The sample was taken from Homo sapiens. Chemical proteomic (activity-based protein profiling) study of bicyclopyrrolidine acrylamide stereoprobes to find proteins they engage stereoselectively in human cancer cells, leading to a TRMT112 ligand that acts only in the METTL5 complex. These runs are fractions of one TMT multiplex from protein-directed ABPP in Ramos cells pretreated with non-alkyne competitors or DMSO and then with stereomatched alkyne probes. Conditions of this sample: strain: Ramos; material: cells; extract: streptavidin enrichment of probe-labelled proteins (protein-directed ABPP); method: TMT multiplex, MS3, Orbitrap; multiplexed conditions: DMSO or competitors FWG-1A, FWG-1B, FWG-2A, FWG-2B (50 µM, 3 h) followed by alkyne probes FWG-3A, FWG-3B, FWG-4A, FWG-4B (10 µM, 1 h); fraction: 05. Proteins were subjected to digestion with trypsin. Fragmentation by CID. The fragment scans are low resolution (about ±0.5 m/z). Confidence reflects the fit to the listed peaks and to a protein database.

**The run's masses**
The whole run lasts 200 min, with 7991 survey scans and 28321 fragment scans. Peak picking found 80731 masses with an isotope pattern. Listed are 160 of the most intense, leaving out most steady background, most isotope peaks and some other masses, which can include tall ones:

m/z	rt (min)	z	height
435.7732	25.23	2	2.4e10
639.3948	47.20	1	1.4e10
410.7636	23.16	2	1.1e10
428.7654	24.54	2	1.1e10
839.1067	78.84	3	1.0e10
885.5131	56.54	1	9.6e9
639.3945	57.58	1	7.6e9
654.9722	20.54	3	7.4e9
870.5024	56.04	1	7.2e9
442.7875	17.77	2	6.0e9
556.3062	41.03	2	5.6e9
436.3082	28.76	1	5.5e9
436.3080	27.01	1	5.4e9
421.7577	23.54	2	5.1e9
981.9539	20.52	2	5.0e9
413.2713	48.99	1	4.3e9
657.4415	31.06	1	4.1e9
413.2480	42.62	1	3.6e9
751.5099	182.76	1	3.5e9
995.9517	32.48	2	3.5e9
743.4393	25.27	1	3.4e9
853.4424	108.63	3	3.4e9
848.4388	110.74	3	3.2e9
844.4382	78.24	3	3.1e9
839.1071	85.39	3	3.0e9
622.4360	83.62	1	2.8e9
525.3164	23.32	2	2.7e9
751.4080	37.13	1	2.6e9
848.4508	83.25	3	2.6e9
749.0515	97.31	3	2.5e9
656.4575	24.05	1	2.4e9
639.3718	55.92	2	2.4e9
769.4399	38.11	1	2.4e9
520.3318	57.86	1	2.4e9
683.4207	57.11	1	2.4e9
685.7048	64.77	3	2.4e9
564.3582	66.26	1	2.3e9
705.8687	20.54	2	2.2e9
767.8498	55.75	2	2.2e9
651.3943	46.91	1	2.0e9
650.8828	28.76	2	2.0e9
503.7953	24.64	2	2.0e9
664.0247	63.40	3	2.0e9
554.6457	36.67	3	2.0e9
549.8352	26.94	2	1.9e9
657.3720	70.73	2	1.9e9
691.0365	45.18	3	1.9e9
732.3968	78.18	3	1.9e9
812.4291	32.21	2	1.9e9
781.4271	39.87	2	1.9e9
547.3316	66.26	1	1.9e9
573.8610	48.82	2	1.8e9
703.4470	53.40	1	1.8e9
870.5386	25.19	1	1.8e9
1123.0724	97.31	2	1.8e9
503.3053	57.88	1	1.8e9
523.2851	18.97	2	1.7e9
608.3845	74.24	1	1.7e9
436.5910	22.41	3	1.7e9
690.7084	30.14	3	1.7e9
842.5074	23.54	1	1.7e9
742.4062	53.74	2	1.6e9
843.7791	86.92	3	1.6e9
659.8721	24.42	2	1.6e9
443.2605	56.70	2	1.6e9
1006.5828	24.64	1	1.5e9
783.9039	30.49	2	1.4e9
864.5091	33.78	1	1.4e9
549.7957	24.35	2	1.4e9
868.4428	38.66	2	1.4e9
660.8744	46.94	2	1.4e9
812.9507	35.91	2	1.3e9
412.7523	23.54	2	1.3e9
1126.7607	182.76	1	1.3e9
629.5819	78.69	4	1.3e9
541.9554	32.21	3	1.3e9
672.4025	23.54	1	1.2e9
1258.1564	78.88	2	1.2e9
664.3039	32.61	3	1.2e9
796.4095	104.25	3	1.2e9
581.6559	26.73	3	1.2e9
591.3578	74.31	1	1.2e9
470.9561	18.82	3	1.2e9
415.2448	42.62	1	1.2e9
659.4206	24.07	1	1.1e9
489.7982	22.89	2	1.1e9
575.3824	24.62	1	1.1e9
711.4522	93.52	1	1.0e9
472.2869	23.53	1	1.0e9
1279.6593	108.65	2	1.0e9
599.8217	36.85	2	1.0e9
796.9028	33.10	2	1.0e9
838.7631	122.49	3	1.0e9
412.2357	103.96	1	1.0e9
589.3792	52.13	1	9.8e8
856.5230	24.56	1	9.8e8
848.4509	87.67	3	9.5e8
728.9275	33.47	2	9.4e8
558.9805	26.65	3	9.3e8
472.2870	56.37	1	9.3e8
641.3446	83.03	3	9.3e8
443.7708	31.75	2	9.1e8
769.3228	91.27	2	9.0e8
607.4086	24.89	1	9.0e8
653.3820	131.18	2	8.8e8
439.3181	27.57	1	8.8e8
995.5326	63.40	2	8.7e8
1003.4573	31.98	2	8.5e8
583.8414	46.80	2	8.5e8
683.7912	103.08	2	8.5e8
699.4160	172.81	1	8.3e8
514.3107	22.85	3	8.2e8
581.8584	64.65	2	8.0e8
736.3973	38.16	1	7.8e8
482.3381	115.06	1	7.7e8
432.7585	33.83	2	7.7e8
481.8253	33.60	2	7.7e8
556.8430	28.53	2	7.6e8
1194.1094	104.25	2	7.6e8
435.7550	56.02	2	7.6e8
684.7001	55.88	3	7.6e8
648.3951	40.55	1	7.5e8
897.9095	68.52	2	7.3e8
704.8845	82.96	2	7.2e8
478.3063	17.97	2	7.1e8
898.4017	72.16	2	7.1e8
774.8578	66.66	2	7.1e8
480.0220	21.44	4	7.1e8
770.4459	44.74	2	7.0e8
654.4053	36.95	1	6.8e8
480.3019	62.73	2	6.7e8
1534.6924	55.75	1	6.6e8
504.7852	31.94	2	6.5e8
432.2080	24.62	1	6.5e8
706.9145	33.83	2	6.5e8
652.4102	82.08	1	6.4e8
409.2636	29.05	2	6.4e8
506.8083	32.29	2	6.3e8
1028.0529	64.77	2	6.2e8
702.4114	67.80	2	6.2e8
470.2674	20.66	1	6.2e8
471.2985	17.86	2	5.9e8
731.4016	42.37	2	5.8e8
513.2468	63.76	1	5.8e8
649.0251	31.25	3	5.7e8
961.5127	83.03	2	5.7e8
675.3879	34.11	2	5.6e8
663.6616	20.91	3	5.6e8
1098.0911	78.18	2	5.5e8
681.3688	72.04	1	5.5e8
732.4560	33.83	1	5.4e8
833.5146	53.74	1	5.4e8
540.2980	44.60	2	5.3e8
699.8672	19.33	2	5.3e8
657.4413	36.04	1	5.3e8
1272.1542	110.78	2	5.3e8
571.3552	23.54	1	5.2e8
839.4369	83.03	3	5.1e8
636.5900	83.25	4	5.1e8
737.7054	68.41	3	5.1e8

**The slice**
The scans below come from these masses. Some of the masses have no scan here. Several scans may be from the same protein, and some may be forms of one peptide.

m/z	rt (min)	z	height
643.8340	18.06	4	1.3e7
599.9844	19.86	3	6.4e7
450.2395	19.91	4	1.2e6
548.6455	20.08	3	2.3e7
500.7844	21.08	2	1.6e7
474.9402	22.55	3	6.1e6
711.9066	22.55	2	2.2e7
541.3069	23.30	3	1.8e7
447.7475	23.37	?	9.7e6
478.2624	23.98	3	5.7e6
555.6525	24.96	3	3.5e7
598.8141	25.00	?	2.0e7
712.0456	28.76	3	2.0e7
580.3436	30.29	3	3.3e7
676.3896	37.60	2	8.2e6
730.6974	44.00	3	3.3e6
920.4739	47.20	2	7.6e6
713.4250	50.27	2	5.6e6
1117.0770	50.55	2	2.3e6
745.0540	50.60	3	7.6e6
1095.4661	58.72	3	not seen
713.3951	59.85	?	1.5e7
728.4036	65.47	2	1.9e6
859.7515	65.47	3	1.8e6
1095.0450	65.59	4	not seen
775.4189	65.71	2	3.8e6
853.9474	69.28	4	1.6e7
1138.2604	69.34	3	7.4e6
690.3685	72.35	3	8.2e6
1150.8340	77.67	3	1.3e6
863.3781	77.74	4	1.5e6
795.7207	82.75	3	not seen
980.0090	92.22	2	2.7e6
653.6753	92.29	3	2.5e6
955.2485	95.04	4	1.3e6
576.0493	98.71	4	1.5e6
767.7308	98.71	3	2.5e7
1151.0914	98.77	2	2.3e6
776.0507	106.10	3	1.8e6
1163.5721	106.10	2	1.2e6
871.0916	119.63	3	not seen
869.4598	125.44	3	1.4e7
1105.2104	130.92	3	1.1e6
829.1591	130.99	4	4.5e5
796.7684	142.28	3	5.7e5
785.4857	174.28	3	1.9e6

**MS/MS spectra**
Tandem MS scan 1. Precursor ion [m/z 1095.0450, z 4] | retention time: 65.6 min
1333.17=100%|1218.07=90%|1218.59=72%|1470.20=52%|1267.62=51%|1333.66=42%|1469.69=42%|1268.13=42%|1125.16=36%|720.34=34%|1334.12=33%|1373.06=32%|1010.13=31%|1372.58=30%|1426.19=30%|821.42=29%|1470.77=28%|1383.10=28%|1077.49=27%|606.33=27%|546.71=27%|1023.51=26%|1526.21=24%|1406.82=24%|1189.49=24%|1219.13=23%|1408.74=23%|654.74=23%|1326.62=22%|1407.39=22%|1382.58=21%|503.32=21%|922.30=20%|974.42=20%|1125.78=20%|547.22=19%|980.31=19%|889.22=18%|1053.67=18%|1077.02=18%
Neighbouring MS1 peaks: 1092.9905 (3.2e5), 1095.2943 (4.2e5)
First choice: [+304.2071]-ETASQTTSSEISSVMVGETEASSSSQDK[+304.2071]DK[+304.2071]DSR (0.99)
Protein: Serine/threonine-protein phosphatase 4 regulatory subunit 2 (PPP4R2, Q9NY27)
Ions assigned:
- b3, 606.33
- b5, 821.42
- y19 3+, 889.22
- y12 2+ or y22-H2O 3+, 974.42
- y22 3+, 980.31
- y13 2+, 1010.13
- b7, 1023.51
- y15 2+, 1125.16
- y16 2+, 1189.49
- y17 2+, 1218.07
- y18 2+, 1267.62
- b10, 1326.62
- y19 2+, 1333.17
- b31 3+, 1373.06
- y20 2+, 1383.10
- y21 2+, 1426.19
- y22 2+, 1470.20
- y23 2+, 1526.21

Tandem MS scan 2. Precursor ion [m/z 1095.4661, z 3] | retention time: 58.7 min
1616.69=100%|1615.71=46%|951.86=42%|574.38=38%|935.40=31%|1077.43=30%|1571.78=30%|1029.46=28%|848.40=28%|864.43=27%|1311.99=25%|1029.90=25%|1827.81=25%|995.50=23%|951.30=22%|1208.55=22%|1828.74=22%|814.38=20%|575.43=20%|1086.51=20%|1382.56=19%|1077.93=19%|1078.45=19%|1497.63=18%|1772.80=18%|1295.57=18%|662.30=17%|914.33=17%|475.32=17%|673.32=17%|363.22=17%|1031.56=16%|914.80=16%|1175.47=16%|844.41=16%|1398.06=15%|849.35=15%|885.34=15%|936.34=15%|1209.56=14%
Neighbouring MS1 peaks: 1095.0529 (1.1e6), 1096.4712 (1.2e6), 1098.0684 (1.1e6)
First choice: [+304.2071]-HC[+57.0215]LVN[+0.9840]M[+15.9949]ETSC[+57.0215]SFDSSIC[+57.0215]SGEGDDSLR (0.85) / [+304.2071]-HC[+57.0215]LVNM[+15.9949]ETSC[+57.0215]SFDSSIC[+57.0215]SGEGDDSLR via the M+1 peak (0.05)
The extra dalton could be deamidation or an isotope peak.
Protein: Wings apart-like protein homolog (WAPL, Q7Z5K2)
Ions assigned for the leading candidate:
- a2, 574.38
- y6, 662.30
- y8, 848.40
- y8 isotope, 849.35
- y9, 935.40
- y9 isotope, 936.34
- b13 2+, 951.86
- b14 2+, 995.50
- b15-H2O 2+, 1029.90
- y19-H2O 2+, 1031.56
- y10-H2O, 1077.43
- b16-H2O 2+, 1086.51
- b17 2+, 1175.47
- y11, 1208.55
- y11 isotope, 1209.56
- y12, 1295.57
- b20 2+, 1311.99
- y13, 1382.56
- b22 2+, 1398.06
- y14, 1497.63

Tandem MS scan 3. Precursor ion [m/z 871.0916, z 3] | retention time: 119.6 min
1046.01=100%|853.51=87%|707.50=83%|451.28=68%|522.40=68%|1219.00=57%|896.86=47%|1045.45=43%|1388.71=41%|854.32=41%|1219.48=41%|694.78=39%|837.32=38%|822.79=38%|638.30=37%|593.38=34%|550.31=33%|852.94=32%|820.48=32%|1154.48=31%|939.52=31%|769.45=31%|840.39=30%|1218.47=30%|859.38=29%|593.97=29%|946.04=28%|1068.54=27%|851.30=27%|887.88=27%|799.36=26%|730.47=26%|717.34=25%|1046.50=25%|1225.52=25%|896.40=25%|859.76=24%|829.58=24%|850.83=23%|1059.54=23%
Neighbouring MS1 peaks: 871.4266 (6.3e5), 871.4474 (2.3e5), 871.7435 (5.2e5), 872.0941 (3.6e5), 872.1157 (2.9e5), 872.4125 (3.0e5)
First choice: no confident match

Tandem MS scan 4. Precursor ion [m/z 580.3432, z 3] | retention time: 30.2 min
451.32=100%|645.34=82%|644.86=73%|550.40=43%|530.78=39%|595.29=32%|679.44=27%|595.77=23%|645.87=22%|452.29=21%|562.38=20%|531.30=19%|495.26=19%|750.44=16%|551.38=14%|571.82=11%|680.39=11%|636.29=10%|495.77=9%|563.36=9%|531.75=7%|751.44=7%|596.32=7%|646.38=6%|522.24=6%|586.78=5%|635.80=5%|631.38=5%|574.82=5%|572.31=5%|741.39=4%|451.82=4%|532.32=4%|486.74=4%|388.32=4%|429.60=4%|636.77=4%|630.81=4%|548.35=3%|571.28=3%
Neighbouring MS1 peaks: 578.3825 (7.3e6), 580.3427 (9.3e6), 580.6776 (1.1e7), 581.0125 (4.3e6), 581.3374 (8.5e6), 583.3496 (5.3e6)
First choice: K[+304.2071]GEQELAEVK[+304.2071] (0.50) / [+304.2071]-KGEQELAEVK[+304.2071] (0.15)
The peaks do not settle the modification site.
Protein: Neutral amino acid transporter A (SLC1A4, P43007), if the peptide is right
Ions assigned for the leading candidate:
- y1, 451.32
- b6 2+, 495.26
- b7 2+, 530.78
- y2, 550.40
- y2 isotope, 551.38
- b8 2+, 595.29
- b9 2+, 645.34
- y3, 679.44
- y3 isotope, 680.39
- y4, 750.44
- y4 isotope, 751.44

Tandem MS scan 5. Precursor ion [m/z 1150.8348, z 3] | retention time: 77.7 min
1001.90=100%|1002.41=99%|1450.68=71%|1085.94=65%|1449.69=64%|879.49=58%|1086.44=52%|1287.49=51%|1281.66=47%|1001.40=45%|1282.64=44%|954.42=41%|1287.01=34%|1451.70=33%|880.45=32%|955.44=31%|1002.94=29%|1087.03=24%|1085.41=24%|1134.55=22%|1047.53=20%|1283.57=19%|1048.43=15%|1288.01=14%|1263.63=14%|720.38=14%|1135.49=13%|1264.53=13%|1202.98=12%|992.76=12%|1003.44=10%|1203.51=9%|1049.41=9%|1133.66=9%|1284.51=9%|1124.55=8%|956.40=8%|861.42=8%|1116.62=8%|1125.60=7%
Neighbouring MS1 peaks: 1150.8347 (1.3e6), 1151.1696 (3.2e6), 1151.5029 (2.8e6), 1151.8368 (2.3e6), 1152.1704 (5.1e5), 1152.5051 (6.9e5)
First choice: [+304.2071]-ADTDTAPASFPAPGC[+57.0215]C[+57.0215]ENC[+57.0215]GISFSGDGTQR (0.90)
Protein: Methyl-CpG-binding domain protein 1 (MBD1, Q9UIS9)
Ions assigned:
- y7, 720.38
- b6-H2O, 861.42
- b6, 879.49
- b6 isotope, 880.45
- y9, 954.42
- y9 isotope, 955.44
- y18 2+, 1001.40
- b8, 1047.53
- b8 isotope, 1048.43
- y20 2+, 1085.41
- b9-H2O, 1116.62
- y11, 1124.55
- y11 isotope, 1125.60
- b9, 1134.55
- b9 isotope, 1135.49
- y22 2+, 1202.98
- b10-H2O, 1263.63
- b10-H2O isotope, 1264.53
- b10, 1281.66
- b10 isotope, 1282.64
- y24 2+, 1287.01
- b12, 1449.69
- b12 isotope, 1450.68

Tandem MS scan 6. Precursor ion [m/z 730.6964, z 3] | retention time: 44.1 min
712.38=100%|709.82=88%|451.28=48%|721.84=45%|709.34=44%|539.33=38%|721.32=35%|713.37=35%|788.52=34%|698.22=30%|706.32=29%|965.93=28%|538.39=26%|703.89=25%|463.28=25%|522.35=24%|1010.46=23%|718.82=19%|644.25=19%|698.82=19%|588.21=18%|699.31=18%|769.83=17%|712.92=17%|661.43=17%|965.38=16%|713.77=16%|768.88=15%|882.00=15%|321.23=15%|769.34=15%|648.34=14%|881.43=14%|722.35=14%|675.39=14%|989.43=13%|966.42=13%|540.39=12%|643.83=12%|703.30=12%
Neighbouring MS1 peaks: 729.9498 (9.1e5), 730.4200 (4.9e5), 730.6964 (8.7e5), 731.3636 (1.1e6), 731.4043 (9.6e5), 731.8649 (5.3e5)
First choice: [+304.2071]-LEGAIHLQEQDM[+15.9949]ENSR (0.90)
Protein: HAUS augmin-like complex subunit 4 (HAUS4, Q9H6D7)
Ions assigned:
- b6 2+, 463.28
- b9 2+, 648.34
- b4, 675.39
- b10 2+, 712.38
- b11 2+, 769.83
- b5, 788.52
- b14 2+, 965.38

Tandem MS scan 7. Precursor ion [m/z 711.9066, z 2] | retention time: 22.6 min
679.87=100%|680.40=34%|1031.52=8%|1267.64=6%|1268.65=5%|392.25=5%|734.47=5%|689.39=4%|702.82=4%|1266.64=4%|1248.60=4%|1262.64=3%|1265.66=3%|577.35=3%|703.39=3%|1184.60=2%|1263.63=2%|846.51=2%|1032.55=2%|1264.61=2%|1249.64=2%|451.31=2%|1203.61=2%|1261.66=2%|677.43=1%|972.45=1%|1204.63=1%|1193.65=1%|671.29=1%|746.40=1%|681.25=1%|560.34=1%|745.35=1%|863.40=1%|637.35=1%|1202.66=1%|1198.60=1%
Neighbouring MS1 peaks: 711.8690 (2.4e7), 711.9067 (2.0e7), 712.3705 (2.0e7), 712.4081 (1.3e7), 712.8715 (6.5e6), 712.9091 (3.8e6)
First choice: [+304.2071]-SPAEGPEK[+304.2071] (0.90)
Protein: Uncharacterized protein C15orf39 (C15orf39, Q6ZRI6)
Ions assigned:
- b1, 392.25
- y1, 451.31
- y3, 677.43
- b4, 689.39
- parent-H2O 2+, 702.82
- y4, 734.47
- b5, 746.40
- y5-NH3, 846.51
- b7, 972.45
- y7, 1031.52
- y7 isotope, 1032.55

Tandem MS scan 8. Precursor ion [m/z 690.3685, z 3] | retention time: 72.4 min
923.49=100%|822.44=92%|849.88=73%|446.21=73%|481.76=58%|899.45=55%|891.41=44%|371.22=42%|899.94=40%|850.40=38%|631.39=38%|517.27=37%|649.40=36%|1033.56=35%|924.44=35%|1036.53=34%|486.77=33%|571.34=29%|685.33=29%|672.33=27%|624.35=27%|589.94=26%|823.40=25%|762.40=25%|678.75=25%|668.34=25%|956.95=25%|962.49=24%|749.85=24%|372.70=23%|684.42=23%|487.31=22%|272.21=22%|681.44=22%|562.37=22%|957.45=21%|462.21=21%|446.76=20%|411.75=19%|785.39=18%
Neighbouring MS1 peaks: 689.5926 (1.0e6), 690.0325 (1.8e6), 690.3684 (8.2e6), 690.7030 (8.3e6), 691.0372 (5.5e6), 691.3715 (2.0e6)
First choice: [+304.2071]-GAESLEAALTHNAEVPR (0.99)
Protein: Arf-GAP with coiled-coil, ANK repeat and PH domain-containing protein 1 (ACAP1, Q15027)
Ions assigned:
- y2, 272.21
- y3, 371.22
- y7 2+, 411.75
- y8 2+, 462.21
- b8 2+, 517.27
- b3, 562.37
- y5, 571.34
- y11 2+, 589.94
- b10 2+, 624.35
- b4, 649.40
- y6-NH3, 668.34
- y6, 685.33
- b12 2+, 749.85
- b5, 762.40
- b13 2+, 785.39
- y7, 822.44
- y7 isotope, 823.40
- b14 2+, 849.88
- b6, 891.41
- b15 2+, 899.45
- y8, 923.49
- y8 isotope, 924.44
- b7, 962.49
- b8, 1033.56
- y9, 1036.53

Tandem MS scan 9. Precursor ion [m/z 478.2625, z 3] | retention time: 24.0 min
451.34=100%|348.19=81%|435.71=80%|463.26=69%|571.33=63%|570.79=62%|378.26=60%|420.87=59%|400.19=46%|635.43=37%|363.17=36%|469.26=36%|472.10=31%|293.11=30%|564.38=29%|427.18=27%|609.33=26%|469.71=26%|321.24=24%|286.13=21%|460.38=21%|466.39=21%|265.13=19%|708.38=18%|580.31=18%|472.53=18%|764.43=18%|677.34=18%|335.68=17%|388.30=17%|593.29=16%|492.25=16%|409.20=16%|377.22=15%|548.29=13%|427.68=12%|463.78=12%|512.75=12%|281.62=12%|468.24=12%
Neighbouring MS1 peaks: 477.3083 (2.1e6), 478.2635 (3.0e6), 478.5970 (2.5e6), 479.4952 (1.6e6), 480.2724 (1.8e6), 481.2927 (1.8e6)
First choice: YEK[+304.2071]DIAAYR (0.99)
Protein: High mobility group protein B2 (HMGB2, P26583) (or a close relative)
Ions assigned:
- a2, 265.13
- b2, 293.11
- y2-NH3, 321.24
- b3 2+, 363.17
- y3, 409.20
- b4 2+, 420.87
- parent-H2O 3+, 472.53
- b6 2+, 512.75
- b7 2+, 548.29
- y7 2+, 571.33
- y5, 593.29
- y8 2+, 635.43
- y6, 708.38

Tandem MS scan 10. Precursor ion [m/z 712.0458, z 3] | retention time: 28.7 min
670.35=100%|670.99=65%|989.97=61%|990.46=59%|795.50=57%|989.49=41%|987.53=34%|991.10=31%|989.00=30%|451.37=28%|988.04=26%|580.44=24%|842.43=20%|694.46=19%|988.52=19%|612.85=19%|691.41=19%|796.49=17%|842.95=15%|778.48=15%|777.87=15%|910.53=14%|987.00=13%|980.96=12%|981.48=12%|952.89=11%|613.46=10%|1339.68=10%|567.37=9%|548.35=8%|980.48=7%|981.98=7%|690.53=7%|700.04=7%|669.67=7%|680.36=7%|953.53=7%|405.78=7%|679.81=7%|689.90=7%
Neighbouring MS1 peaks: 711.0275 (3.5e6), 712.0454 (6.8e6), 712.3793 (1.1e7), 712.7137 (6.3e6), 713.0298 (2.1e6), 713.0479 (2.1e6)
First choice: [+304.2071]-GRYEITAEDSQEK[+304.2071] (0.99)
Protein: Phosphorylated adapter RNA export protein (PHAX, Q9H814)
Ions assigned:
- b4 2+, 405.78
- y1, 451.37
- b7 2+, 548.35
- y2, 580.44
- b8 2+, 612.85
- b9 2+, 670.35
- y3-H2O, 690.53
- y3-NH3, 691.41
- b11 2+, 777.87
- y4, 795.50
- y4 isotope, 796.49
- b12 2+, 842.43
- y5, 910.53
- b9, 1339.68

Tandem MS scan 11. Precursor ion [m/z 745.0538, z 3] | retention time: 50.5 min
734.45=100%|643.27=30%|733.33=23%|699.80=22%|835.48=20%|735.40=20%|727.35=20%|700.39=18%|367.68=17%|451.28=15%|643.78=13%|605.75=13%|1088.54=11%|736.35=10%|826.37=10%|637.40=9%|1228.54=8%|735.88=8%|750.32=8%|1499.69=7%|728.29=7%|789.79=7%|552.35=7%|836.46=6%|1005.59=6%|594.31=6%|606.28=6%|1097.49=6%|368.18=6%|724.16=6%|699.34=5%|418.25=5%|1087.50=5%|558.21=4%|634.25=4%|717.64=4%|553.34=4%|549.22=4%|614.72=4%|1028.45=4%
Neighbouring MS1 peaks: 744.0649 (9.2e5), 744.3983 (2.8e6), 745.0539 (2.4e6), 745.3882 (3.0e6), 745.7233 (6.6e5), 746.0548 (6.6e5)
First choice: [+304.2071]-GM[+15.9949]TSESDSIGLTPGEK[+304.2071] (0.90)
Protein: DNA mismatch repair protein Msh6 (MSH6, P52701)
Ions assigned:
- y4 2+, 367.68
- y5 2+, 418.25
- y1, 451.28
- b8-H2O 2+, 549.22
- b8 2+, 558.21
- y9-H2O 2+, 594.31
- b9-H2O 2+, 605.75
- b9 2+, 614.72
- b10-H2O 2+, 634.25
- y3, 637.40
- b10 2+, 643.27
- b11 2+, 699.80
- y4, 734.45
- y4 isotope, 735.40
- b12 2+, 750.32
- b13-H2O 2+, 789.79
- b5, 826.37
- y5, 835.48
- y5 isotope, 836.46
- y7, 1005.59
- b7, 1028.45
- b8-H2O, 1097.49
- b9, 1228.54
- b12, 1499.69

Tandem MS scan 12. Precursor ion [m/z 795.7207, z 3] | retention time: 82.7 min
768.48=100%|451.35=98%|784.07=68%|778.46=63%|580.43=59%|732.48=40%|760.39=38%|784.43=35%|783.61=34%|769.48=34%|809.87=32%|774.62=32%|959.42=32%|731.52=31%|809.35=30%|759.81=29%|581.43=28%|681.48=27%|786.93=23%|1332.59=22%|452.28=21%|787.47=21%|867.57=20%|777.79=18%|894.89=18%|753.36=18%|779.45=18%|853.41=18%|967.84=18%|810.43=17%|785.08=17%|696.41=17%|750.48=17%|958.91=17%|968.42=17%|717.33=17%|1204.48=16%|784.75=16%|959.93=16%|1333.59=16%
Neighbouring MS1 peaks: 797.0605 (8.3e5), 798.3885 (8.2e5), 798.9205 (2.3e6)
First choice: SGEWQETSGEIQWVSTEK[+304.2071] (0.99)
Protein: Wings apart-like protein homolog (WAPL, Q7Z5K2)
Ions assigned:
- y1, 451.35
- y1 isotope, 452.28
- y2, 580.43
- y2 isotope, 581.43
- y3, 681.48
- b6, 717.33
- y4-H2O, 750.48
- b13 2+, 759.81
- y4, 768.48
- y4 isotope, 769.48
- y11 2+, 784.43
- b14 2+, 809.35
- y5, 867.57
- b17-H2O 2+, 958.91
- b17 2+, 967.84
- b11, 1204.48
- b12, 1332.59
- b12 isotope, 1333.59

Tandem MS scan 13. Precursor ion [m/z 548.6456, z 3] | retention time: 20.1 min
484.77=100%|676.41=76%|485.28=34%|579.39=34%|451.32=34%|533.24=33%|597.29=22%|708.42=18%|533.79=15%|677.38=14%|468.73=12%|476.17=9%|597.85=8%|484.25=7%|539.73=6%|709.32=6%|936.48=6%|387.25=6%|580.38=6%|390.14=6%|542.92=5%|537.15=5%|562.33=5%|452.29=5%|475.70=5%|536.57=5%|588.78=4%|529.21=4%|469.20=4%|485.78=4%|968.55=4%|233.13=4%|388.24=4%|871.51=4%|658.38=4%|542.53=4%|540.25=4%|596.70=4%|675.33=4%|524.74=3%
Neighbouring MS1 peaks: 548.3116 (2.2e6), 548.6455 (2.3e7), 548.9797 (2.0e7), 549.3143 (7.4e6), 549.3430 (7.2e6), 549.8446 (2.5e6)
First choice: DK[+304.2071]QPYEQK[+304.2071] (0.99)
Protein: High mobility group protein B2 (HMGB2, P26583)
Ions assigned:
- b4 2+, 387.25
- y1, 451.32
- y1 isotope, 452.29
- b5 2+, 468.73
- y5-NH3 2+ or y5-H2O 2+, 476.17
- y5 2+, 484.77
- b6 2+, 533.24
- y2-NH3, 562.33
- y2, 579.39
- y2 isotope, 580.38
- b7 2+, 597.29
- b3-H2O, 658.38
- b3, 676.41
- b3 isotope, 677.38
- y3, 708.42
- y3 isotope, 709.32
- y4, 871.51
- b5, 936.48
- y5, 968.55

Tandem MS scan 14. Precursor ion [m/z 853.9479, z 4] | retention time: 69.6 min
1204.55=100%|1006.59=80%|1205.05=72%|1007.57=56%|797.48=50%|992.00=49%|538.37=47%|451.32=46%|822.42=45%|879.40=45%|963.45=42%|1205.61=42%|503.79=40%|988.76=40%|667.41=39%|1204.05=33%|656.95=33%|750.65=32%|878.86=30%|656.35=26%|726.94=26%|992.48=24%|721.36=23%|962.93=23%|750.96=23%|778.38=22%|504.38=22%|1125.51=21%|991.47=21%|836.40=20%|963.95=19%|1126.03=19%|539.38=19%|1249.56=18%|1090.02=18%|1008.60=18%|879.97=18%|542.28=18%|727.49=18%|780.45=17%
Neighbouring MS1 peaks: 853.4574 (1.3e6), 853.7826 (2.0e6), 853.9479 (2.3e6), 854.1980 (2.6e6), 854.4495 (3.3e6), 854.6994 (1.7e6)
First choice: [+304.2071]-SEEETSPLVTHQNPAGPVASAPELESK[+304.2071] (0.99)
Protein: Neutral amino acid transporter A (SLC1A4, P43007)
Ions assigned:
- y1, 451.32
- y6 2+, 503.79
- y2, 538.37
- y2 isotope, 539.38
- y3, 667.41
- y4, 780.45
- b13 2+, 879.40
- b15 2+, 963.45
- b16 2+, 991.47
- y6, 1006.59
- y6 isotope, 1007.57
- b18 2+, 1090.02
- b19 2+, 1125.51
- b21 2+, 1204.55

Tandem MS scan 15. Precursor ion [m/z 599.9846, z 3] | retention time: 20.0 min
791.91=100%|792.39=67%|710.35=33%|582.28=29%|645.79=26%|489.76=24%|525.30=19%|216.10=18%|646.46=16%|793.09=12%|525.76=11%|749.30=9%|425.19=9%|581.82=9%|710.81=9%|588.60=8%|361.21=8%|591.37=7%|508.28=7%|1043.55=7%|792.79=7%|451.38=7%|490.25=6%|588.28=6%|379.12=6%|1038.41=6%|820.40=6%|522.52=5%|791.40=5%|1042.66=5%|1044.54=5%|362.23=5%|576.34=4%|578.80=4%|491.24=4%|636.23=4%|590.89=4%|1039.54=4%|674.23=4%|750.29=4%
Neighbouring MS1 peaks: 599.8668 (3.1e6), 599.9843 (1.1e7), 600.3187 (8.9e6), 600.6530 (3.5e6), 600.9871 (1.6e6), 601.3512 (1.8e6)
First choice: SQYEQLAEQNRK[+304.2071] (0.99)
Protein: Keratin, type I cytoskeletal 10 (KRT10, P13645) (or a close relative), a common contaminant
Ions assigned:
- b2, 216.10
- b3, 379.12
- y4 2+ or y8-H2O 3+, 425.19
- y1, 451.38
- y5 2+, 489.76
- b4, 508.28
- y6 2+, 525.30
- y7 2+, 582.28
- b5, 636.23
- y8 2+, 645.79
- b11 2+, 674.23
- y9 2+, 710.35
- b6, 749.30
- b6 isotope, 750.29
- y10 2+, 791.91
- b7, 820.40

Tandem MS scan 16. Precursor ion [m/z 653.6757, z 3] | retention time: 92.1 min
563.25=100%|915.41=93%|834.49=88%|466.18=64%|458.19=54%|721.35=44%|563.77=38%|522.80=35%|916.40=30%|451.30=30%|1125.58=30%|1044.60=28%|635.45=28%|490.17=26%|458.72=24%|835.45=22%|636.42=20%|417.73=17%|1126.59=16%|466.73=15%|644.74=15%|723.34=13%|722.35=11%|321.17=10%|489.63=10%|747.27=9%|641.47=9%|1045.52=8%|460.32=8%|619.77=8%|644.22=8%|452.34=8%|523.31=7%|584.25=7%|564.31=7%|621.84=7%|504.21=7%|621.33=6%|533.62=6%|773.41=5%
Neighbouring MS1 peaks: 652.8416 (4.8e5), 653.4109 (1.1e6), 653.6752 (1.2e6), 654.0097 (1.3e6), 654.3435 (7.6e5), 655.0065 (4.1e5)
First choice: [+304.2071]-ESAELPLPAGWEEAR (0.90)
Protein: Protein WWC3 (WWC3, Q9ULE0)
Ions assigned:
- b5 2+, 417.73
- y8 2+, 458.19
- y4, 504.21
- b7 2+, 522.80
- y10 2+, 563.25
- y11 2+, 619.77
- b10 2+, 635.45
- b4, 721.35
- b4 isotope, 722.35
- y6, 747.27
- b5, 834.49
- b5 isotope, 835.45
- y8, 915.41
- y8 isotope, 916.40
- b7, 1044.60
- b7 isotope, 1045.52
- y10, 1125.58
- y10 isotope, 1126.59

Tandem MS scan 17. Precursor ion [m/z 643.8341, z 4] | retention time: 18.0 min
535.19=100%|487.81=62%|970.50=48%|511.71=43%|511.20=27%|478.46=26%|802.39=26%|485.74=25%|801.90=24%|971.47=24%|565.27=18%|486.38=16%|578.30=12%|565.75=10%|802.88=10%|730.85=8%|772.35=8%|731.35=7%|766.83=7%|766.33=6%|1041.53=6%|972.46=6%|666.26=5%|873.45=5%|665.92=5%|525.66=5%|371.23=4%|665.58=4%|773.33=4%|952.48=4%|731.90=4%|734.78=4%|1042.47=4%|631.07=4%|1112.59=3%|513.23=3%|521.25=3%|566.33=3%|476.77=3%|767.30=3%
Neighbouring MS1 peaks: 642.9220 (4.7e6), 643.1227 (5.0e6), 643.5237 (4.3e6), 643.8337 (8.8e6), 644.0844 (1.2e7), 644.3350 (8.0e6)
First choice: [+304.2071]-GSESPRPNPPHAAPTGSQEPVR (0.90)
Protein: TBC1 domain family member 1 (TBC1D1, Q86TI0)
Ions assigned:
- y3, 371.23
- y9 2+, 485.74
- b11 3+, 487.81
- b12 3+, 511.71
- y10 2+, 521.25
- b13 3+, 535.19
- b8 2+, 565.27
- b3, 578.30
- b11 2+, 730.85
- b12 2+, 766.33
- y7, 772.35
- y7 isotope, 773.33
- b13 2+, 802.39
- y8, 873.45
- y9-H2O, 952.48
- y9, 970.50
- y9 isotope, 971.47
- y10, 1041.53
- y10 isotope, 1042.47

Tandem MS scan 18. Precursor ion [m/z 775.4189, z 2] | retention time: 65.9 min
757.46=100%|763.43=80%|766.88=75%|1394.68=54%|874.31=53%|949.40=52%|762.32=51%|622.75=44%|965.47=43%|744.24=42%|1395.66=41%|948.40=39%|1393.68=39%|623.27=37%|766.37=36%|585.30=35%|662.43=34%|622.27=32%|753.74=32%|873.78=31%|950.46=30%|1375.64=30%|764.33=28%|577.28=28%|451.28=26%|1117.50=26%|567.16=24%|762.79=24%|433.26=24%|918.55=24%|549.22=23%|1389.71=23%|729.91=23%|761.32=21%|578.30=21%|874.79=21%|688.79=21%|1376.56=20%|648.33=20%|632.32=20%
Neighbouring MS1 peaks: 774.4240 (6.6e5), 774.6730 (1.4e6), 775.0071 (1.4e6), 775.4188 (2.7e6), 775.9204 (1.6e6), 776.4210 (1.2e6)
First choice: [+304.2071]-QLNEELC[+57.0215]ALR (0.90)
Protein: Protein WWC3 (WWC3, Q9ULE0)
Ions assigned:
- b1, 433.26
- y5 or a3, 632.32
- y6, 761.32
- parent-H2O 2+, 766.37
- b5, 918.55
- y9, 1117.50
- b9, 1375.64
- b9 isotope, 1376.56

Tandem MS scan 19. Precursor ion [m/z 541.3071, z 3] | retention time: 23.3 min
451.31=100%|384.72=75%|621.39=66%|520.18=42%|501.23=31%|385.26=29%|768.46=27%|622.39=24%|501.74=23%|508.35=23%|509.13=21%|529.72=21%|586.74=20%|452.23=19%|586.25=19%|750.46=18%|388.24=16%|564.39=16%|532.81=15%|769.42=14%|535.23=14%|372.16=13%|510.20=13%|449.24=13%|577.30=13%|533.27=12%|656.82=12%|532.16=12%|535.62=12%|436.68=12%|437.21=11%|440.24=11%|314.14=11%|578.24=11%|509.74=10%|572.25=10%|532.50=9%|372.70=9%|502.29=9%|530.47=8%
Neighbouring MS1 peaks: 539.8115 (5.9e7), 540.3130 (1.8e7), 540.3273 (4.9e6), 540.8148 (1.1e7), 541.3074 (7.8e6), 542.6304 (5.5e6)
First choice: M[+15.9949]YK[+304.2071]EEGLK[+304.2071] (0.99)
Protein: Solute carrier family 25 member 3 (SLC25A3, Q00325)
Ions assigned:
- b3 2+, 372.16
- b4 2+, 436.68
- y5 2+, 440.24
- y1, 451.31
- y1 isotope, 452.23
- b5 2+, 501.23
- b6 2+, 529.72
- parent-H2O 3+, 535.62
- y2, 564.39
- b7 2+, 586.25
- y3, 621.39
- y3 isotope, 622.39
- y4, 750.46

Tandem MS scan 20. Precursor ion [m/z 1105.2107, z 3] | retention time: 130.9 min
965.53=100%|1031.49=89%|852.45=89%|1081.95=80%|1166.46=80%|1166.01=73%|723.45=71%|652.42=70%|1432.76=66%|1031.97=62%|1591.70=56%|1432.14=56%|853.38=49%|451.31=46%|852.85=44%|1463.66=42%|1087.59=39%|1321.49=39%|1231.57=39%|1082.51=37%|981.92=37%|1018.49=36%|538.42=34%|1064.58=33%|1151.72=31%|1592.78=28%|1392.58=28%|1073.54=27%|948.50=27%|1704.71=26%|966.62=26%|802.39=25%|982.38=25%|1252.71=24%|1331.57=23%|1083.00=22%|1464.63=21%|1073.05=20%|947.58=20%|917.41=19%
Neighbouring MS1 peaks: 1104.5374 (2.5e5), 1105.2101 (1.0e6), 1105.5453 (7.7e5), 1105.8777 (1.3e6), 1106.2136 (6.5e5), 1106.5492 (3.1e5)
First choice: [+304.2071]-C[+57.0215]SSYSESSEAAQLEEVTSVLEANSK[+304.2071] (0.99)
Protein: Wings apart-like protein homolog (WAPL, Q7Z5K2)
Ions assigned:
- y1, 451.31
- y2, 538.42
- y3, 652.42
- y4, 723.45
- b4, 802.39
- y5, 852.45
- b13 2+, 852.85
- b14 2+, 917.41
- y6-H2O, 947.58
- y6-NH3, 948.50
- y6, 965.53
- y6 isotope, 966.62
- b15 2+, 981.92
- b6, 1018.49
- b16 2+, 1031.49
- y7, 1064.58
- b17-H2O 2+, 1073.05
- b17 2+, 1081.95
- y8, 1151.72
- b19-H2O 2+, 1166.01
- b20 2+, 1231.57
- y9, 1252.71
- b9, 1321.49
- b22 2+, 1331.57
- b10, 1392.58
- b24 2+, 1432.14
- b11, 1463.66
- b11 isotope, 1464.63
- b12, 1591.70
- b12 isotope, 1592.78
- b13, 1704.71

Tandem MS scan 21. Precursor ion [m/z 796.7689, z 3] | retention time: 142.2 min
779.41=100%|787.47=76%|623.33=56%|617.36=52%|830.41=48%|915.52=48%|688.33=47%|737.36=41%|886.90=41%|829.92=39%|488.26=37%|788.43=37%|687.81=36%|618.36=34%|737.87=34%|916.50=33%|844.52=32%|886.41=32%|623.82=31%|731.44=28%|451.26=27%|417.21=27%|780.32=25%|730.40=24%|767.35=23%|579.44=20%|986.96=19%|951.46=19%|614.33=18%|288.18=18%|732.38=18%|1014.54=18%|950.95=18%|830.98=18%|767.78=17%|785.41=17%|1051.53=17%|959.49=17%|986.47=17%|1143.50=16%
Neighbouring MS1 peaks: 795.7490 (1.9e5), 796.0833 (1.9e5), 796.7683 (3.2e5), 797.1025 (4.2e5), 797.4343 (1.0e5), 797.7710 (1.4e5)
First choice: [+304.2071]-AELLLDSQAEVQGLEAEIR (0.99)
Protein: Coiled-coil domain-containing protein 88B (CCDC88B, A6NC98)
Ions assigned:
- y2, 288.18
- y3, 417.21
- y4, 488.26
- b9-H2O 2+, 614.33
- y5, 617.36
- b9 2+, 623.33
- b10 2+, 688.33
- y6, 730.40
- b4, 731.44
- b11 2+, 737.36
- y7, 787.47
- y7 isotope, 788.43
- b13 2+, 830.41
- b5, 844.52
- b14 2+, 886.90
- y8, 915.52
- y8 isotope, 916.50
- b15 2+, 951.46
- b6, 959.49
- b16 2+, 986.96
- y9, 1014.54
- b17 2+, 1051.53
- y10, 1143.50

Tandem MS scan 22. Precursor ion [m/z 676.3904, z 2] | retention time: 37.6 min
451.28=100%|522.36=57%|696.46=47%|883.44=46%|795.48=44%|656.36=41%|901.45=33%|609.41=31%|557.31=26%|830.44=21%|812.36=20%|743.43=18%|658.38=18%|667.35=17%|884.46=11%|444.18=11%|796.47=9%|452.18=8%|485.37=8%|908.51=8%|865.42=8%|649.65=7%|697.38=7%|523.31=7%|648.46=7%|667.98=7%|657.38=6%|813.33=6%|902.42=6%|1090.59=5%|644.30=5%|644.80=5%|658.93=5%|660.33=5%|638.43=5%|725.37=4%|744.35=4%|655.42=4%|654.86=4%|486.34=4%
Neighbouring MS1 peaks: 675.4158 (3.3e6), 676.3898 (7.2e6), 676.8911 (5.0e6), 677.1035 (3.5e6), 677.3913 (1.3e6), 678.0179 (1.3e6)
First choice: DSQLIVSSAK[+304.2071] (0.99)
Protein: Wings apart-like protein homolog (WAPL, Q7Z5K2)
Ions assigned:
- b4, 444.18
- y1, 451.28
- y1 isotope, 452.18
- y2, 522.36
- y2 isotope, 523.31
- b5, 557.31
- y3, 609.41
- b6-H2O, 638.43
- b6, 656.36
- b6 isotope, 657.38
- parent-H2O 2+, 667.35
- y4, 696.46
- y4 isotope, 697.38
- b7-H2O, 725.37
- b7, 743.43
- b7 isotope, 744.35
- y5, 795.48
- y5 isotope, 796.47
- b8-H2O, 812.36
- b8, 830.44
- b9-H2O, 883.44
- b9, 901.45
- b9 isotope, 902.42
- y6, 908.51

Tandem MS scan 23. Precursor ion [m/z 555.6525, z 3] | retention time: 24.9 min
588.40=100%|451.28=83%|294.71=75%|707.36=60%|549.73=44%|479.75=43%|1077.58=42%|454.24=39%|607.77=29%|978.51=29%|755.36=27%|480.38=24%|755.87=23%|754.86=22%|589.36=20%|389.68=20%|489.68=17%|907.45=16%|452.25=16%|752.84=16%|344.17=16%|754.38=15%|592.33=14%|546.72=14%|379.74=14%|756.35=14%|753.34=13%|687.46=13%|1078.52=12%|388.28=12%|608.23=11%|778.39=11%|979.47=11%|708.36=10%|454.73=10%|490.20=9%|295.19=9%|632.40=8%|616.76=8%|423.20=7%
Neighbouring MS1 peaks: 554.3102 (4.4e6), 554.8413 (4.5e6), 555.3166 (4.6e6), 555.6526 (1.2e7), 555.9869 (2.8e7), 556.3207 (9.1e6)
First choice: [+304.2071]-STVDAEAVHK[+304.2071] (0.99)
Protein: DNA mismatch repair protein Msh6 (MSH6, P52701)
Ions assigned:
- y2 2+, 294.71
- y3 2+, 344.17
- y4 2+, 379.74
- b5 2+, 389.68
- y1, 451.28
- y1 isotope, 452.25
- b6 2+, 454.24
- y6 2+, 479.75
- b7 2+, 489.68
- parent-H2O 3+, 549.73
- y2, 588.40
- y2 isotope, 589.36
- b3, 592.33
- b9 2+, 607.77
- y3, 687.46
- b4, 707.36
- b4 isotope, 708.36
- b5, 778.39
- b6, 907.45
- b7, 978.51
- b7 isotope, 979.47
- b8, 1077.58
- b8 isotope, 1078.52

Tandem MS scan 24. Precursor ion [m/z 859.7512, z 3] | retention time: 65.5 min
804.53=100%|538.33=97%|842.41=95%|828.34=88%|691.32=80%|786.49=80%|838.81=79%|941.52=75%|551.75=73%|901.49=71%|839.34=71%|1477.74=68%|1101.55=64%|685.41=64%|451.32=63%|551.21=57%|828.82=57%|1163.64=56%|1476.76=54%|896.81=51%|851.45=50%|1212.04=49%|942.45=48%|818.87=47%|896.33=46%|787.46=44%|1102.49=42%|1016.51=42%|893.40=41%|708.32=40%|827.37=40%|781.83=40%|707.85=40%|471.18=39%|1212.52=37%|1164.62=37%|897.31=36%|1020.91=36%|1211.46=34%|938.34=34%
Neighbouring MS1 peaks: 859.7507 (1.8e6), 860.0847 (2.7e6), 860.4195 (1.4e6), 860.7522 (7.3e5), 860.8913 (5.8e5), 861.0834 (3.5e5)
First choice: [+304.2071]-QEELHC[+57.0215]PSEFDDTFSK[+304.2071] (0.99)
Protein: TBC1 domain family member 1 (TBC1D1, Q86TI0)
Ions assigned:
- y1, 451.32
- y2, 538.33
- y3, 685.41
- b3, 691.32
- b9 2+, 708.32
- b10 2+, 781.83
- y4, 786.49
- y4 isotope, 787.46
- b4, 804.53
- y11 2+, 818.87
- b11 2+, 838.81
- b12 2+, 896.81
- y5, 901.49
- b5, 941.52
- b5 isotope, 942.45
- y6, 1016.51
- b14 2+, 1020.91
- b6, 1101.55
- b6 isotope, 1102.49
- y7, 1163.64
- y7 isotope, 1164.62
- y10, 1476.76

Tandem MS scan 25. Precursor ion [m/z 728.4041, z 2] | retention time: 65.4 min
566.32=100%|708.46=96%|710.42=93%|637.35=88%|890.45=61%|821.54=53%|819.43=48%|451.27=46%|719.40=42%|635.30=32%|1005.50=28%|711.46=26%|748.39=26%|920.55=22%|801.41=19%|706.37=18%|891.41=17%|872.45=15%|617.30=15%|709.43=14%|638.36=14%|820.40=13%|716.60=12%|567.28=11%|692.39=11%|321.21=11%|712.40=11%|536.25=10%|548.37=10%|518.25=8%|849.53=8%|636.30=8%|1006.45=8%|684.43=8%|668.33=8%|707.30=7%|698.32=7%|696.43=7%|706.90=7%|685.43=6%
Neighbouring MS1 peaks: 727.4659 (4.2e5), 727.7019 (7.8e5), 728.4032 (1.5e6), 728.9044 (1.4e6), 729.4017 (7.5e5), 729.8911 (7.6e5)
First choice: SGDLYVLAADK[+304.2071] (0.99)
Protein: Isoleucine--tRNA ligase, mitochondrial (IARS2, Q9NSE4)
Ions assigned:
- y1, 451.27
- b5-H2O, 518.25
- b5, 536.25
- y2-H2O, 548.37
- y2, 566.32
- y2 isotope, 567.28
- b6-H2O, 617.30
- b6, 635.30
- b6 isotope, 636.30
- y3, 637.35
- y3 isotope, 638.36
- y4, 708.46
- y4 isotope, 709.43
- parent-H2O 2+, 719.40
- b7, 748.39
- b8-H2O, 801.41
- b8, 819.43
- b8 isotope, 820.40
- y5, 821.54
- b9-H2O, 872.45
- b9, 890.45
- b9 isotope, 891.41
- y6, 920.55
- b10, 1005.50
- b10 isotope, 1006.45

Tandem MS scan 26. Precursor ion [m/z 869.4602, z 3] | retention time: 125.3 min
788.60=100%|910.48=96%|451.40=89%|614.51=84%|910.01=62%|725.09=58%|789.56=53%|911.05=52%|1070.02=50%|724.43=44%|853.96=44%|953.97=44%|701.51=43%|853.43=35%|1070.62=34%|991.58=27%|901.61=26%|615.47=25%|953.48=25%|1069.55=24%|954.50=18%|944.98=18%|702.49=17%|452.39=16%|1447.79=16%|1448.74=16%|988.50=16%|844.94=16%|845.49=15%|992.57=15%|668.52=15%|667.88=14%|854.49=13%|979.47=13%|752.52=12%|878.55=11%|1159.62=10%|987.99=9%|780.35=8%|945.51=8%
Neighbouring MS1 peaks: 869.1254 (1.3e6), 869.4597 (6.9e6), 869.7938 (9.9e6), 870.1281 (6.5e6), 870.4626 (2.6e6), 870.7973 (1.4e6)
First choice: [+304.2071]-ELTTEIDNNIEQ[+0.9840]ISSYK[+304.2071] (0.35) / [+304.2071]-ELTTEIDNN[+0.9840]IEQISSYK[+304.2071] (0.25) / [+304.2071]-ELTTEIDN[+0.9840]NIEQISSYK[+304.2071] (0.25)
The peaks do not settle the modification site.
Protein: Keratin, type I cytoskeletal 10 (KRT10, P13645) (or a close relative), a common contaminant
Ions assigned for the leading candidate:
- y1, 451.40
- y1 isotope, 452.39
- y2, 614.51
- y2 isotope, 615.47
- b9 2+, 667.88
- y3, 701.51
- y3 isotope, 702.49
- b10 2+, 724.43
- y4, 788.60
- y4 isotope, 789.56
- b12 2+, 853.43
- b5, 878.55
- y5, 901.61
- b13 2+, 910.01
- b14 2+, 953.97
- b15-H2O 2+, 987.99
- b6, 991.58
- b6 isotope, 992.57
- b16-H2O 2+, 1069.55
- y7, 1159.62
- b10, 1447.79
- b10 isotope, 1448.74

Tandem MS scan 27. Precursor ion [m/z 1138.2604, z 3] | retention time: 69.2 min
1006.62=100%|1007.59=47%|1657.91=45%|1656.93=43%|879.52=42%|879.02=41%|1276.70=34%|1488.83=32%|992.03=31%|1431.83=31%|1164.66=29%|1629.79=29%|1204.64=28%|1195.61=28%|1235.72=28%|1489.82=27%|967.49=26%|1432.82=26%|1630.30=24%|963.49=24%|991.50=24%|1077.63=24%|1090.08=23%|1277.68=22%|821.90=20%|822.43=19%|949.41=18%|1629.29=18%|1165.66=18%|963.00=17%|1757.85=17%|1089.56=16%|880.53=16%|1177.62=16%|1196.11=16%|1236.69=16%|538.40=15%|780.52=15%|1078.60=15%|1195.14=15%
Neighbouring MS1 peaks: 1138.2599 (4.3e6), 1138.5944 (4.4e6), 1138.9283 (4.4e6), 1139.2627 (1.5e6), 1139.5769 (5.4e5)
The same neutral mass as scan 14, at another charge and at about the same time. Recurring here: scan 14's b15 2+, b16 2+, b18 2+, y2, y4 and y6.
First choice: [+304.2071]-SEEETSPLVTHQNPAGPVASAPELESK[+304.2071] (0.99)
Protein: Neutral amino acid transporter A (SLC1A4, P43007)
Ions assigned:
- y2, 538.40
- y4, 780.52
- b12 2+, 821.90
- b13 2+ or y23 3+, 879.02
- b6-H2O, 949.41
- b15 2+, 963.00
- b6, 967.49
- b16 2+, 991.50
- y6, 1006.62
- y6 isotope, 1007.59
- y7, 1077.63
- y7 isotope, 1078.60
- b18 2+, 1089.56
- y8, 1164.66
- y8 isotope, 1165.66
- b8, 1177.62
- b21-H2O 2+, 1195.14
- y9, 1235.72
- y9 isotope, 1236.69
- b9, 1276.70
- b9 isotope, 1277.68
- y11, 1431.83
- y11 isotope, 1432.82
- y12, 1488.83
- y12 isotope, 1489.82
- y14, 1656.93
- y14 isotope, 1657.91

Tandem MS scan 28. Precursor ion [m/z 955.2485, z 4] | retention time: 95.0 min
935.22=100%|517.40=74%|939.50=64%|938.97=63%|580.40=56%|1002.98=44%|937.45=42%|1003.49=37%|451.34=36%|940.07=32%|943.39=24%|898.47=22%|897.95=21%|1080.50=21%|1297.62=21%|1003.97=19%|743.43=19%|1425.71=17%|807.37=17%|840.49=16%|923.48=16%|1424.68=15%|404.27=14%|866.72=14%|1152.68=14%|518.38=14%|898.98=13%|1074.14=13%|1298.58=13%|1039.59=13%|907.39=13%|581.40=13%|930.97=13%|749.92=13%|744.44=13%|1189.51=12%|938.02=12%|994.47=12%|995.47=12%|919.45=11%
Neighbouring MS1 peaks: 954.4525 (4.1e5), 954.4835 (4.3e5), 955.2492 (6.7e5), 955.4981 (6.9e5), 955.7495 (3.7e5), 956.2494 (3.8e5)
First choice: [+304.2071]-VLPPEAQLNSSGDSIQPSEVNQNTAENIEK[+304.2071] via the M+1 peak (0.80) / [+304.2071]-VLPPEAQLN[+0.9840]SSGDSIQPSEVNQNTAENIEK[+304.2071] (0.05)
The extra dalton could be deamidation or an isotope peak.
Protein: Zinc finger protein 292 (ZNF292, O60281)
Ions assigned for the leading candidate:
- b1, 404.27
- y1, 451.34
- b2, 517.40
- b2 isotope, 518.38
- y2, 580.40
- y2 isotope, 581.40
- y4 or b13 2+, 807.37
- b5, 840.49
- b15-H2O 2+, 897.95
- b15 2+, 907.39
- y5-NH3, 919.45
- y14 2+, 938.97
- y15-NH3 2+ or y15-H2O 2+, 994.47
- y15 2+, 1002.98
- b7, 1039.59
- b8, 1152.68
- y19 2+, 1189.51

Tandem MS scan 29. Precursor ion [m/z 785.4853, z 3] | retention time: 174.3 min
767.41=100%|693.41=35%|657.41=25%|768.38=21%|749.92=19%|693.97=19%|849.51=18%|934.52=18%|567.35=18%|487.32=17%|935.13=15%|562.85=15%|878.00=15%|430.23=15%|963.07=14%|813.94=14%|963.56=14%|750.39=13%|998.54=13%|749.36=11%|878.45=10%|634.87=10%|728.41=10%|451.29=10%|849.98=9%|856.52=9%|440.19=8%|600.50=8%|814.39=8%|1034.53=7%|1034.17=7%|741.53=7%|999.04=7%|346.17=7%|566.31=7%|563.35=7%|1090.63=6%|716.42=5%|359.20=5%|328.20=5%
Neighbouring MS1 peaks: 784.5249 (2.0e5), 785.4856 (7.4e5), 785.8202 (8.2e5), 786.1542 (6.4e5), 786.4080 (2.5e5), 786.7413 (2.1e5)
First choice: [+304.2071]-QALVLLTVSGVLAGAGLGAALR (0.90)
Protein: Neutral amino acid transporter A (SLC1A4, P43007)
Ions assigned:
- y3, 359.20
- y4, 430.23
- y5, 487.32
- y13 2+, 563.35
- y6, 600.50
- y7, 657.41
- b11 2+, 693.41
- b4, 716.42
- y8, 728.41
- b12 2+, 749.92
- y9-H2O, 767.41
- y9-H2O isotope, 768.38
- b14 2+, 813.94
- b15 2+, 849.51
- y10, 856.52
- b16 2+, 878.00
- b17 2+, 934.52
- b18 2+, 963.07
- b19 2+, 998.54
- b20 2+, 1034.53
- b21 2+, 1090.63

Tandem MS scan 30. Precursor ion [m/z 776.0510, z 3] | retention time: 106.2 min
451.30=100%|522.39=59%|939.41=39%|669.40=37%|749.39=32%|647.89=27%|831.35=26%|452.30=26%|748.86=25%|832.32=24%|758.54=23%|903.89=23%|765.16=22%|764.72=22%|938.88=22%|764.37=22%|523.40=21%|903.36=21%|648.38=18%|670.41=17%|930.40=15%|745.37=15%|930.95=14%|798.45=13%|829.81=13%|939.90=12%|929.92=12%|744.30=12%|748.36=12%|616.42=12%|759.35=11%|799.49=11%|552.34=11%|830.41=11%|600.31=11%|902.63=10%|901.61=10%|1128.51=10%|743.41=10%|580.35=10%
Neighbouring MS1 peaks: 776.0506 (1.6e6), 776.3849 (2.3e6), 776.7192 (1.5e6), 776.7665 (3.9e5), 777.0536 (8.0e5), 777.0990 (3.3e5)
First choice: EAPETDTSPSLWDVEFAK[+304.2071] (0.90)
Protein: Small ribosomal subunit protein mS31 (MRPS31, Q92665)
Ions assigned:
- y1, 451.30
- y1 isotope, 452.30
- y2, 522.39
- y2 isotope, 523.40
- y3, 669.40
- y3 isotope, 670.41
- b7, 744.30
- y10 2+, 748.86
- b14 2+, 765.16
- y4, 798.45
- b15 2+, 829.81
- b8, 831.35
- b16 2+, 903.36
- b17 2+, 938.88
- b11, 1128.51

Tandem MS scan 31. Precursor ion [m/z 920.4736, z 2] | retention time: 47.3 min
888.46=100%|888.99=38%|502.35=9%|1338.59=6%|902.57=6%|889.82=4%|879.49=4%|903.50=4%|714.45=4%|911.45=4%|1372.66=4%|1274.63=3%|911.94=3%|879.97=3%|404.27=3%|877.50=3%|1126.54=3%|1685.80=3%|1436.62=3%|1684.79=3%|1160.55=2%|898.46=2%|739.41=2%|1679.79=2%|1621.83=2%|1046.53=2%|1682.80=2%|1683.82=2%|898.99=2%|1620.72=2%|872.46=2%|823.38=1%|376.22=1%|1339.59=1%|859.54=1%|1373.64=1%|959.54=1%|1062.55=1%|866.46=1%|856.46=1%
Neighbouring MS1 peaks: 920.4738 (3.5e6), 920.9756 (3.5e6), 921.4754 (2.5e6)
First choice: [+304.2071]-VM[+15.9949]ENSSGTPDILTR (0.90)
Protein: Aurora kinase B (AURKB, Q96GD4)
Ions assigned:
- b1, 404.27
- y4, 502.35
- y6, 714.45
- parent-H2O 2+, 911.45
- b8, 1126.54
- y11, 1160.55
- b10, 1338.59
- b10 isotope, 1339.59
- y13, 1436.62

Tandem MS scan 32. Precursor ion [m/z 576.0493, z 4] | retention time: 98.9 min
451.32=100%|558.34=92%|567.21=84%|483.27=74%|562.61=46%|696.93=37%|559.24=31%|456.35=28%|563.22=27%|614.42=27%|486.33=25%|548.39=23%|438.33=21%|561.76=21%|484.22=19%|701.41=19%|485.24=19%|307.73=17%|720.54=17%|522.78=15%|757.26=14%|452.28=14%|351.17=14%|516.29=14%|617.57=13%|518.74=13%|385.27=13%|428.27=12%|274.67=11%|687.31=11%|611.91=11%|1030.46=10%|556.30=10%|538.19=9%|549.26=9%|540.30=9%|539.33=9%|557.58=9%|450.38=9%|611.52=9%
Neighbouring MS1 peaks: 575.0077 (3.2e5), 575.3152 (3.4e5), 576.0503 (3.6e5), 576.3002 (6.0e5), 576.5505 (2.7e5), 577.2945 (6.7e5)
First choice: ELTTEIDNNIEQISSYK[+304.2071] (0.90)
Protein: Keratin, type I cytoskeletal 10 (KRT10, P13645) (or a close relative), a common contaminant
Ions assigned:
- y2 2+, 307.73
- y3 2+, 351.17
- y1, 451.32
- y1 isotope, 452.28
- b5-H2O, 556.30
- y2, 614.42
- b6, 687.31
- y3, 701.41
- b13 2+, 757.26
- b9, 1030.46

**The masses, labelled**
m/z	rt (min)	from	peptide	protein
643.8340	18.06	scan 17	[+304.2071]-GSESPRPNPPHAAPTGSQEPVR	TBC1D1
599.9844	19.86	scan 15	SQYEQLAEQNRK[+304.2071]	KRT10 (or a close relative), a contaminant
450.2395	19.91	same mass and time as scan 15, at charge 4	SQYEQLAEQNRK[+304.2071]	KRT10 (or a close relative), a contaminant
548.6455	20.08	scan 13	DK[+304.2071]QPYEQK[+304.2071]	HMGB2
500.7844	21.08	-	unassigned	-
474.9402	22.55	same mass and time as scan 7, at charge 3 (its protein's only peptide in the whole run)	[+304.2071]-SPAEGPEK[+304.2071]	C15orf39 (rests on one peptide)
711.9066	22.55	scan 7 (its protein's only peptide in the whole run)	[+304.2071]-SPAEGPEK[+304.2071]	C15orf39 (rests on one peptide)
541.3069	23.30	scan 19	M[+15.9949]YK[+304.2071]EEGLK[+304.2071]	SLC25A3
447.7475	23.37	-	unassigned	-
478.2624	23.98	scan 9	YEK[+304.2071]DIAAYR	HMGB2 (or a close relative)
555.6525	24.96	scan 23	[+304.2071]-STVDAEAVHK[+304.2071]	MSH6
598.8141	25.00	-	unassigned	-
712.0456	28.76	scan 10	[+304.2071]-GRYEITAEDSQEK[+304.2071]	PHAX
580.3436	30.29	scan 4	K[+304.2071]GEQELAEVK[+304.2071] (uncertain)	SLC1A4, if the peptide is right
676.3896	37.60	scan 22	DSQLIVSSAK[+304.2071]	WAPL
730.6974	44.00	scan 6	[+304.2071]-LEGAIHLQEQDM[+15.9949]ENSR	HAUS4
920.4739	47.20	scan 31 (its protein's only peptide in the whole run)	[+304.2071]-VM[+15.9949]ENSSGTPDILTR	AURKB (rests on one peptide)
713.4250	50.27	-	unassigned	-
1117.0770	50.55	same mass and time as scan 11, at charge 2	[+304.2071]-GM[+15.9949]TSESDSIGLTPGEK[+304.2071]	MSH6
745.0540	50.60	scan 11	[+304.2071]-GM[+15.9949]TSESDSIGLTPGEK[+304.2071]	MSH6
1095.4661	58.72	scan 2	[+304.2071]-HC[+57.0215]LVN[+0.9840]M[+15.9949]ETSC[+57.0215]SFDSSIC[+57.0215]SGEGDDSLR	WAPL
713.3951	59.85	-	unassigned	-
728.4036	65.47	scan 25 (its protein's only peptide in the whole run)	SGDLYVLAADK[+304.2071]	IARS2 (rests on one peptide)
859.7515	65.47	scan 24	[+304.2071]-QEELHC[+57.0215]PSEFDDTFSK[+304.2071]	TBC1D1
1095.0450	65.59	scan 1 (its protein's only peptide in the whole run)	[+304.2071]-ETASQTTSSEISSVMVGETEASSSSQDK[+304.2071]DK[+304.2071]DSR	PPP4R2 (rests on one peptide)
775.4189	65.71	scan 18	[+304.2071]-QLNEELC[+57.0215]ALR	WWC3
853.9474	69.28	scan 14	[+304.2071]-SEEETSPLVTHQNPAGPVASAPELESK[+304.2071]	SLC1A4
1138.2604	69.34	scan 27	[+304.2071]-SEEETSPLVTHQNPAGPVASAPELESK[+304.2071]	SLC1A4
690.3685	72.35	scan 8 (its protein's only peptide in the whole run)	[+304.2071]-GAESLEAALTHNAEVPR	ACAP1 (rests on one peptide)
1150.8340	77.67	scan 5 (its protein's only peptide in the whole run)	[+304.2071]-ADTDTAPASFPAPGC[+57.0215]C[+57.0215]ENC[+57.0215]GISFSGDGTQR	MBD1 (rests on one peptide)
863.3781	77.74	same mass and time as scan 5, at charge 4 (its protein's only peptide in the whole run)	[+304.2071]-ADTDTAPASFPAPGC[+57.0215]C[+57.0215]ENC[+57.0215]GISFSGDGTQR	MBD1 (rests on one peptide)
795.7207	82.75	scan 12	SGEWQETSGEIQWVSTEK[+304.2071]	WAPL
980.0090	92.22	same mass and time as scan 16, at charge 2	[+304.2071]-ESAELPLPAGWEEAR	WWC3
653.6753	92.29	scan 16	[+304.2071]-ESAELPLPAGWEEAR	WWC3
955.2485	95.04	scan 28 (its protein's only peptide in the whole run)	[+304.2071]-VLPPEAQLNSSGDSIQPSEVNQNTAENIEK[+304.2071] via the M+1 peak (uncertain)	ZNF292 (rests on one peptide)
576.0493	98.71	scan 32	ELTTEIDNNIEQISSYK[+304.2071]	KRT10 (or a close relative), a contaminant
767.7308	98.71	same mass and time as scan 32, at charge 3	ELTTEIDNNIEQISSYK[+304.2071]	KRT10 (or a close relative), a contaminant
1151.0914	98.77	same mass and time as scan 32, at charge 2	ELTTEIDNNIEQISSYK[+304.2071]	KRT10 (or a close relative), a contaminant
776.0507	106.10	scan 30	EAPETDTSPSLWDVEFAK[+304.2071]	MRPS31
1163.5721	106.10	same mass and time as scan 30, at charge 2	EAPETDTSPSLWDVEFAK[+304.2071]	MRPS31
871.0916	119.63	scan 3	unassigned	-
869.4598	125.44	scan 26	[+304.2071]-ELTTEIDNNIEQ[+0.9840]ISSYK[+304.2071] (site uncertain)	KRT10 (or a close relative), a contaminant
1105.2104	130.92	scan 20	[+304.2071]-C[+57.0215]SSYSESSEAAQLEEVTSVLEANSK[+304.2071]	WAPL
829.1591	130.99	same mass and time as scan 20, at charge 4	[+304.2071]-C[+57.0215]SSYSESSEAAQLEEVTSVLEANSK[+304.2071]	WAPL
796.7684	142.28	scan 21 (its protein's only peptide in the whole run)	[+304.2071]-AELLLDSQAEVQGLEAEIR	CCDC88B (rests on one peptide)
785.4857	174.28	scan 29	[+304.2071]-QALVLLTVSGVLAGAGLGAALR	SLC1A4

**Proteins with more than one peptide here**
- Scans 2, 12, 20 and 22: 4 peptides of Wings apart-like protein homolog (WAPL, Q7Z5K2). These scans cover residues 94-118, 877-886, 1000-1025 and 1069-1086 of its 1190 residues.
- Scans 9 and 13: 2 peptides of High mobility group protein B2 (HMGB2, P26583). These scans cover residues 140-147 and 155-163 of its 209 residues. 1 of the peptides could also come from a close relative.
- Scans 11 and 23: 2 peptides of DNA mismatch repair protein Msh6 (MSH6, P52701). These scans cover residues 661-676 and 1343-1352 of its 1360 residues.
- Scans 14, 27 and 29: 2 peptides of Neutral amino acid transporter A (SLC1A4, P43007). These scans cover residues 42-63 and 502-528 of its 532 residues. Scan 4 may belong here too.
- Scans 15, 26 and 32: 2 peptides of Keratin, type I cytoskeletal 10 (KRT10, P13645), a common contaminant. These scans cover residues 323-334 and 346-362 of its 584 residues.
- Scans 16 and 18: 2 peptides of Protein WWC3 (WWC3, Q9ULE0). These scans cover residues 55-69 and 1106-1115 of its 1216 residues.
- Scans 17 and 24: 2 peptides of TBC1 domain family member 1 (TBC1D1, Q86TI0). These scans cover residues 156-171 and 208-229 of its 1168 residues.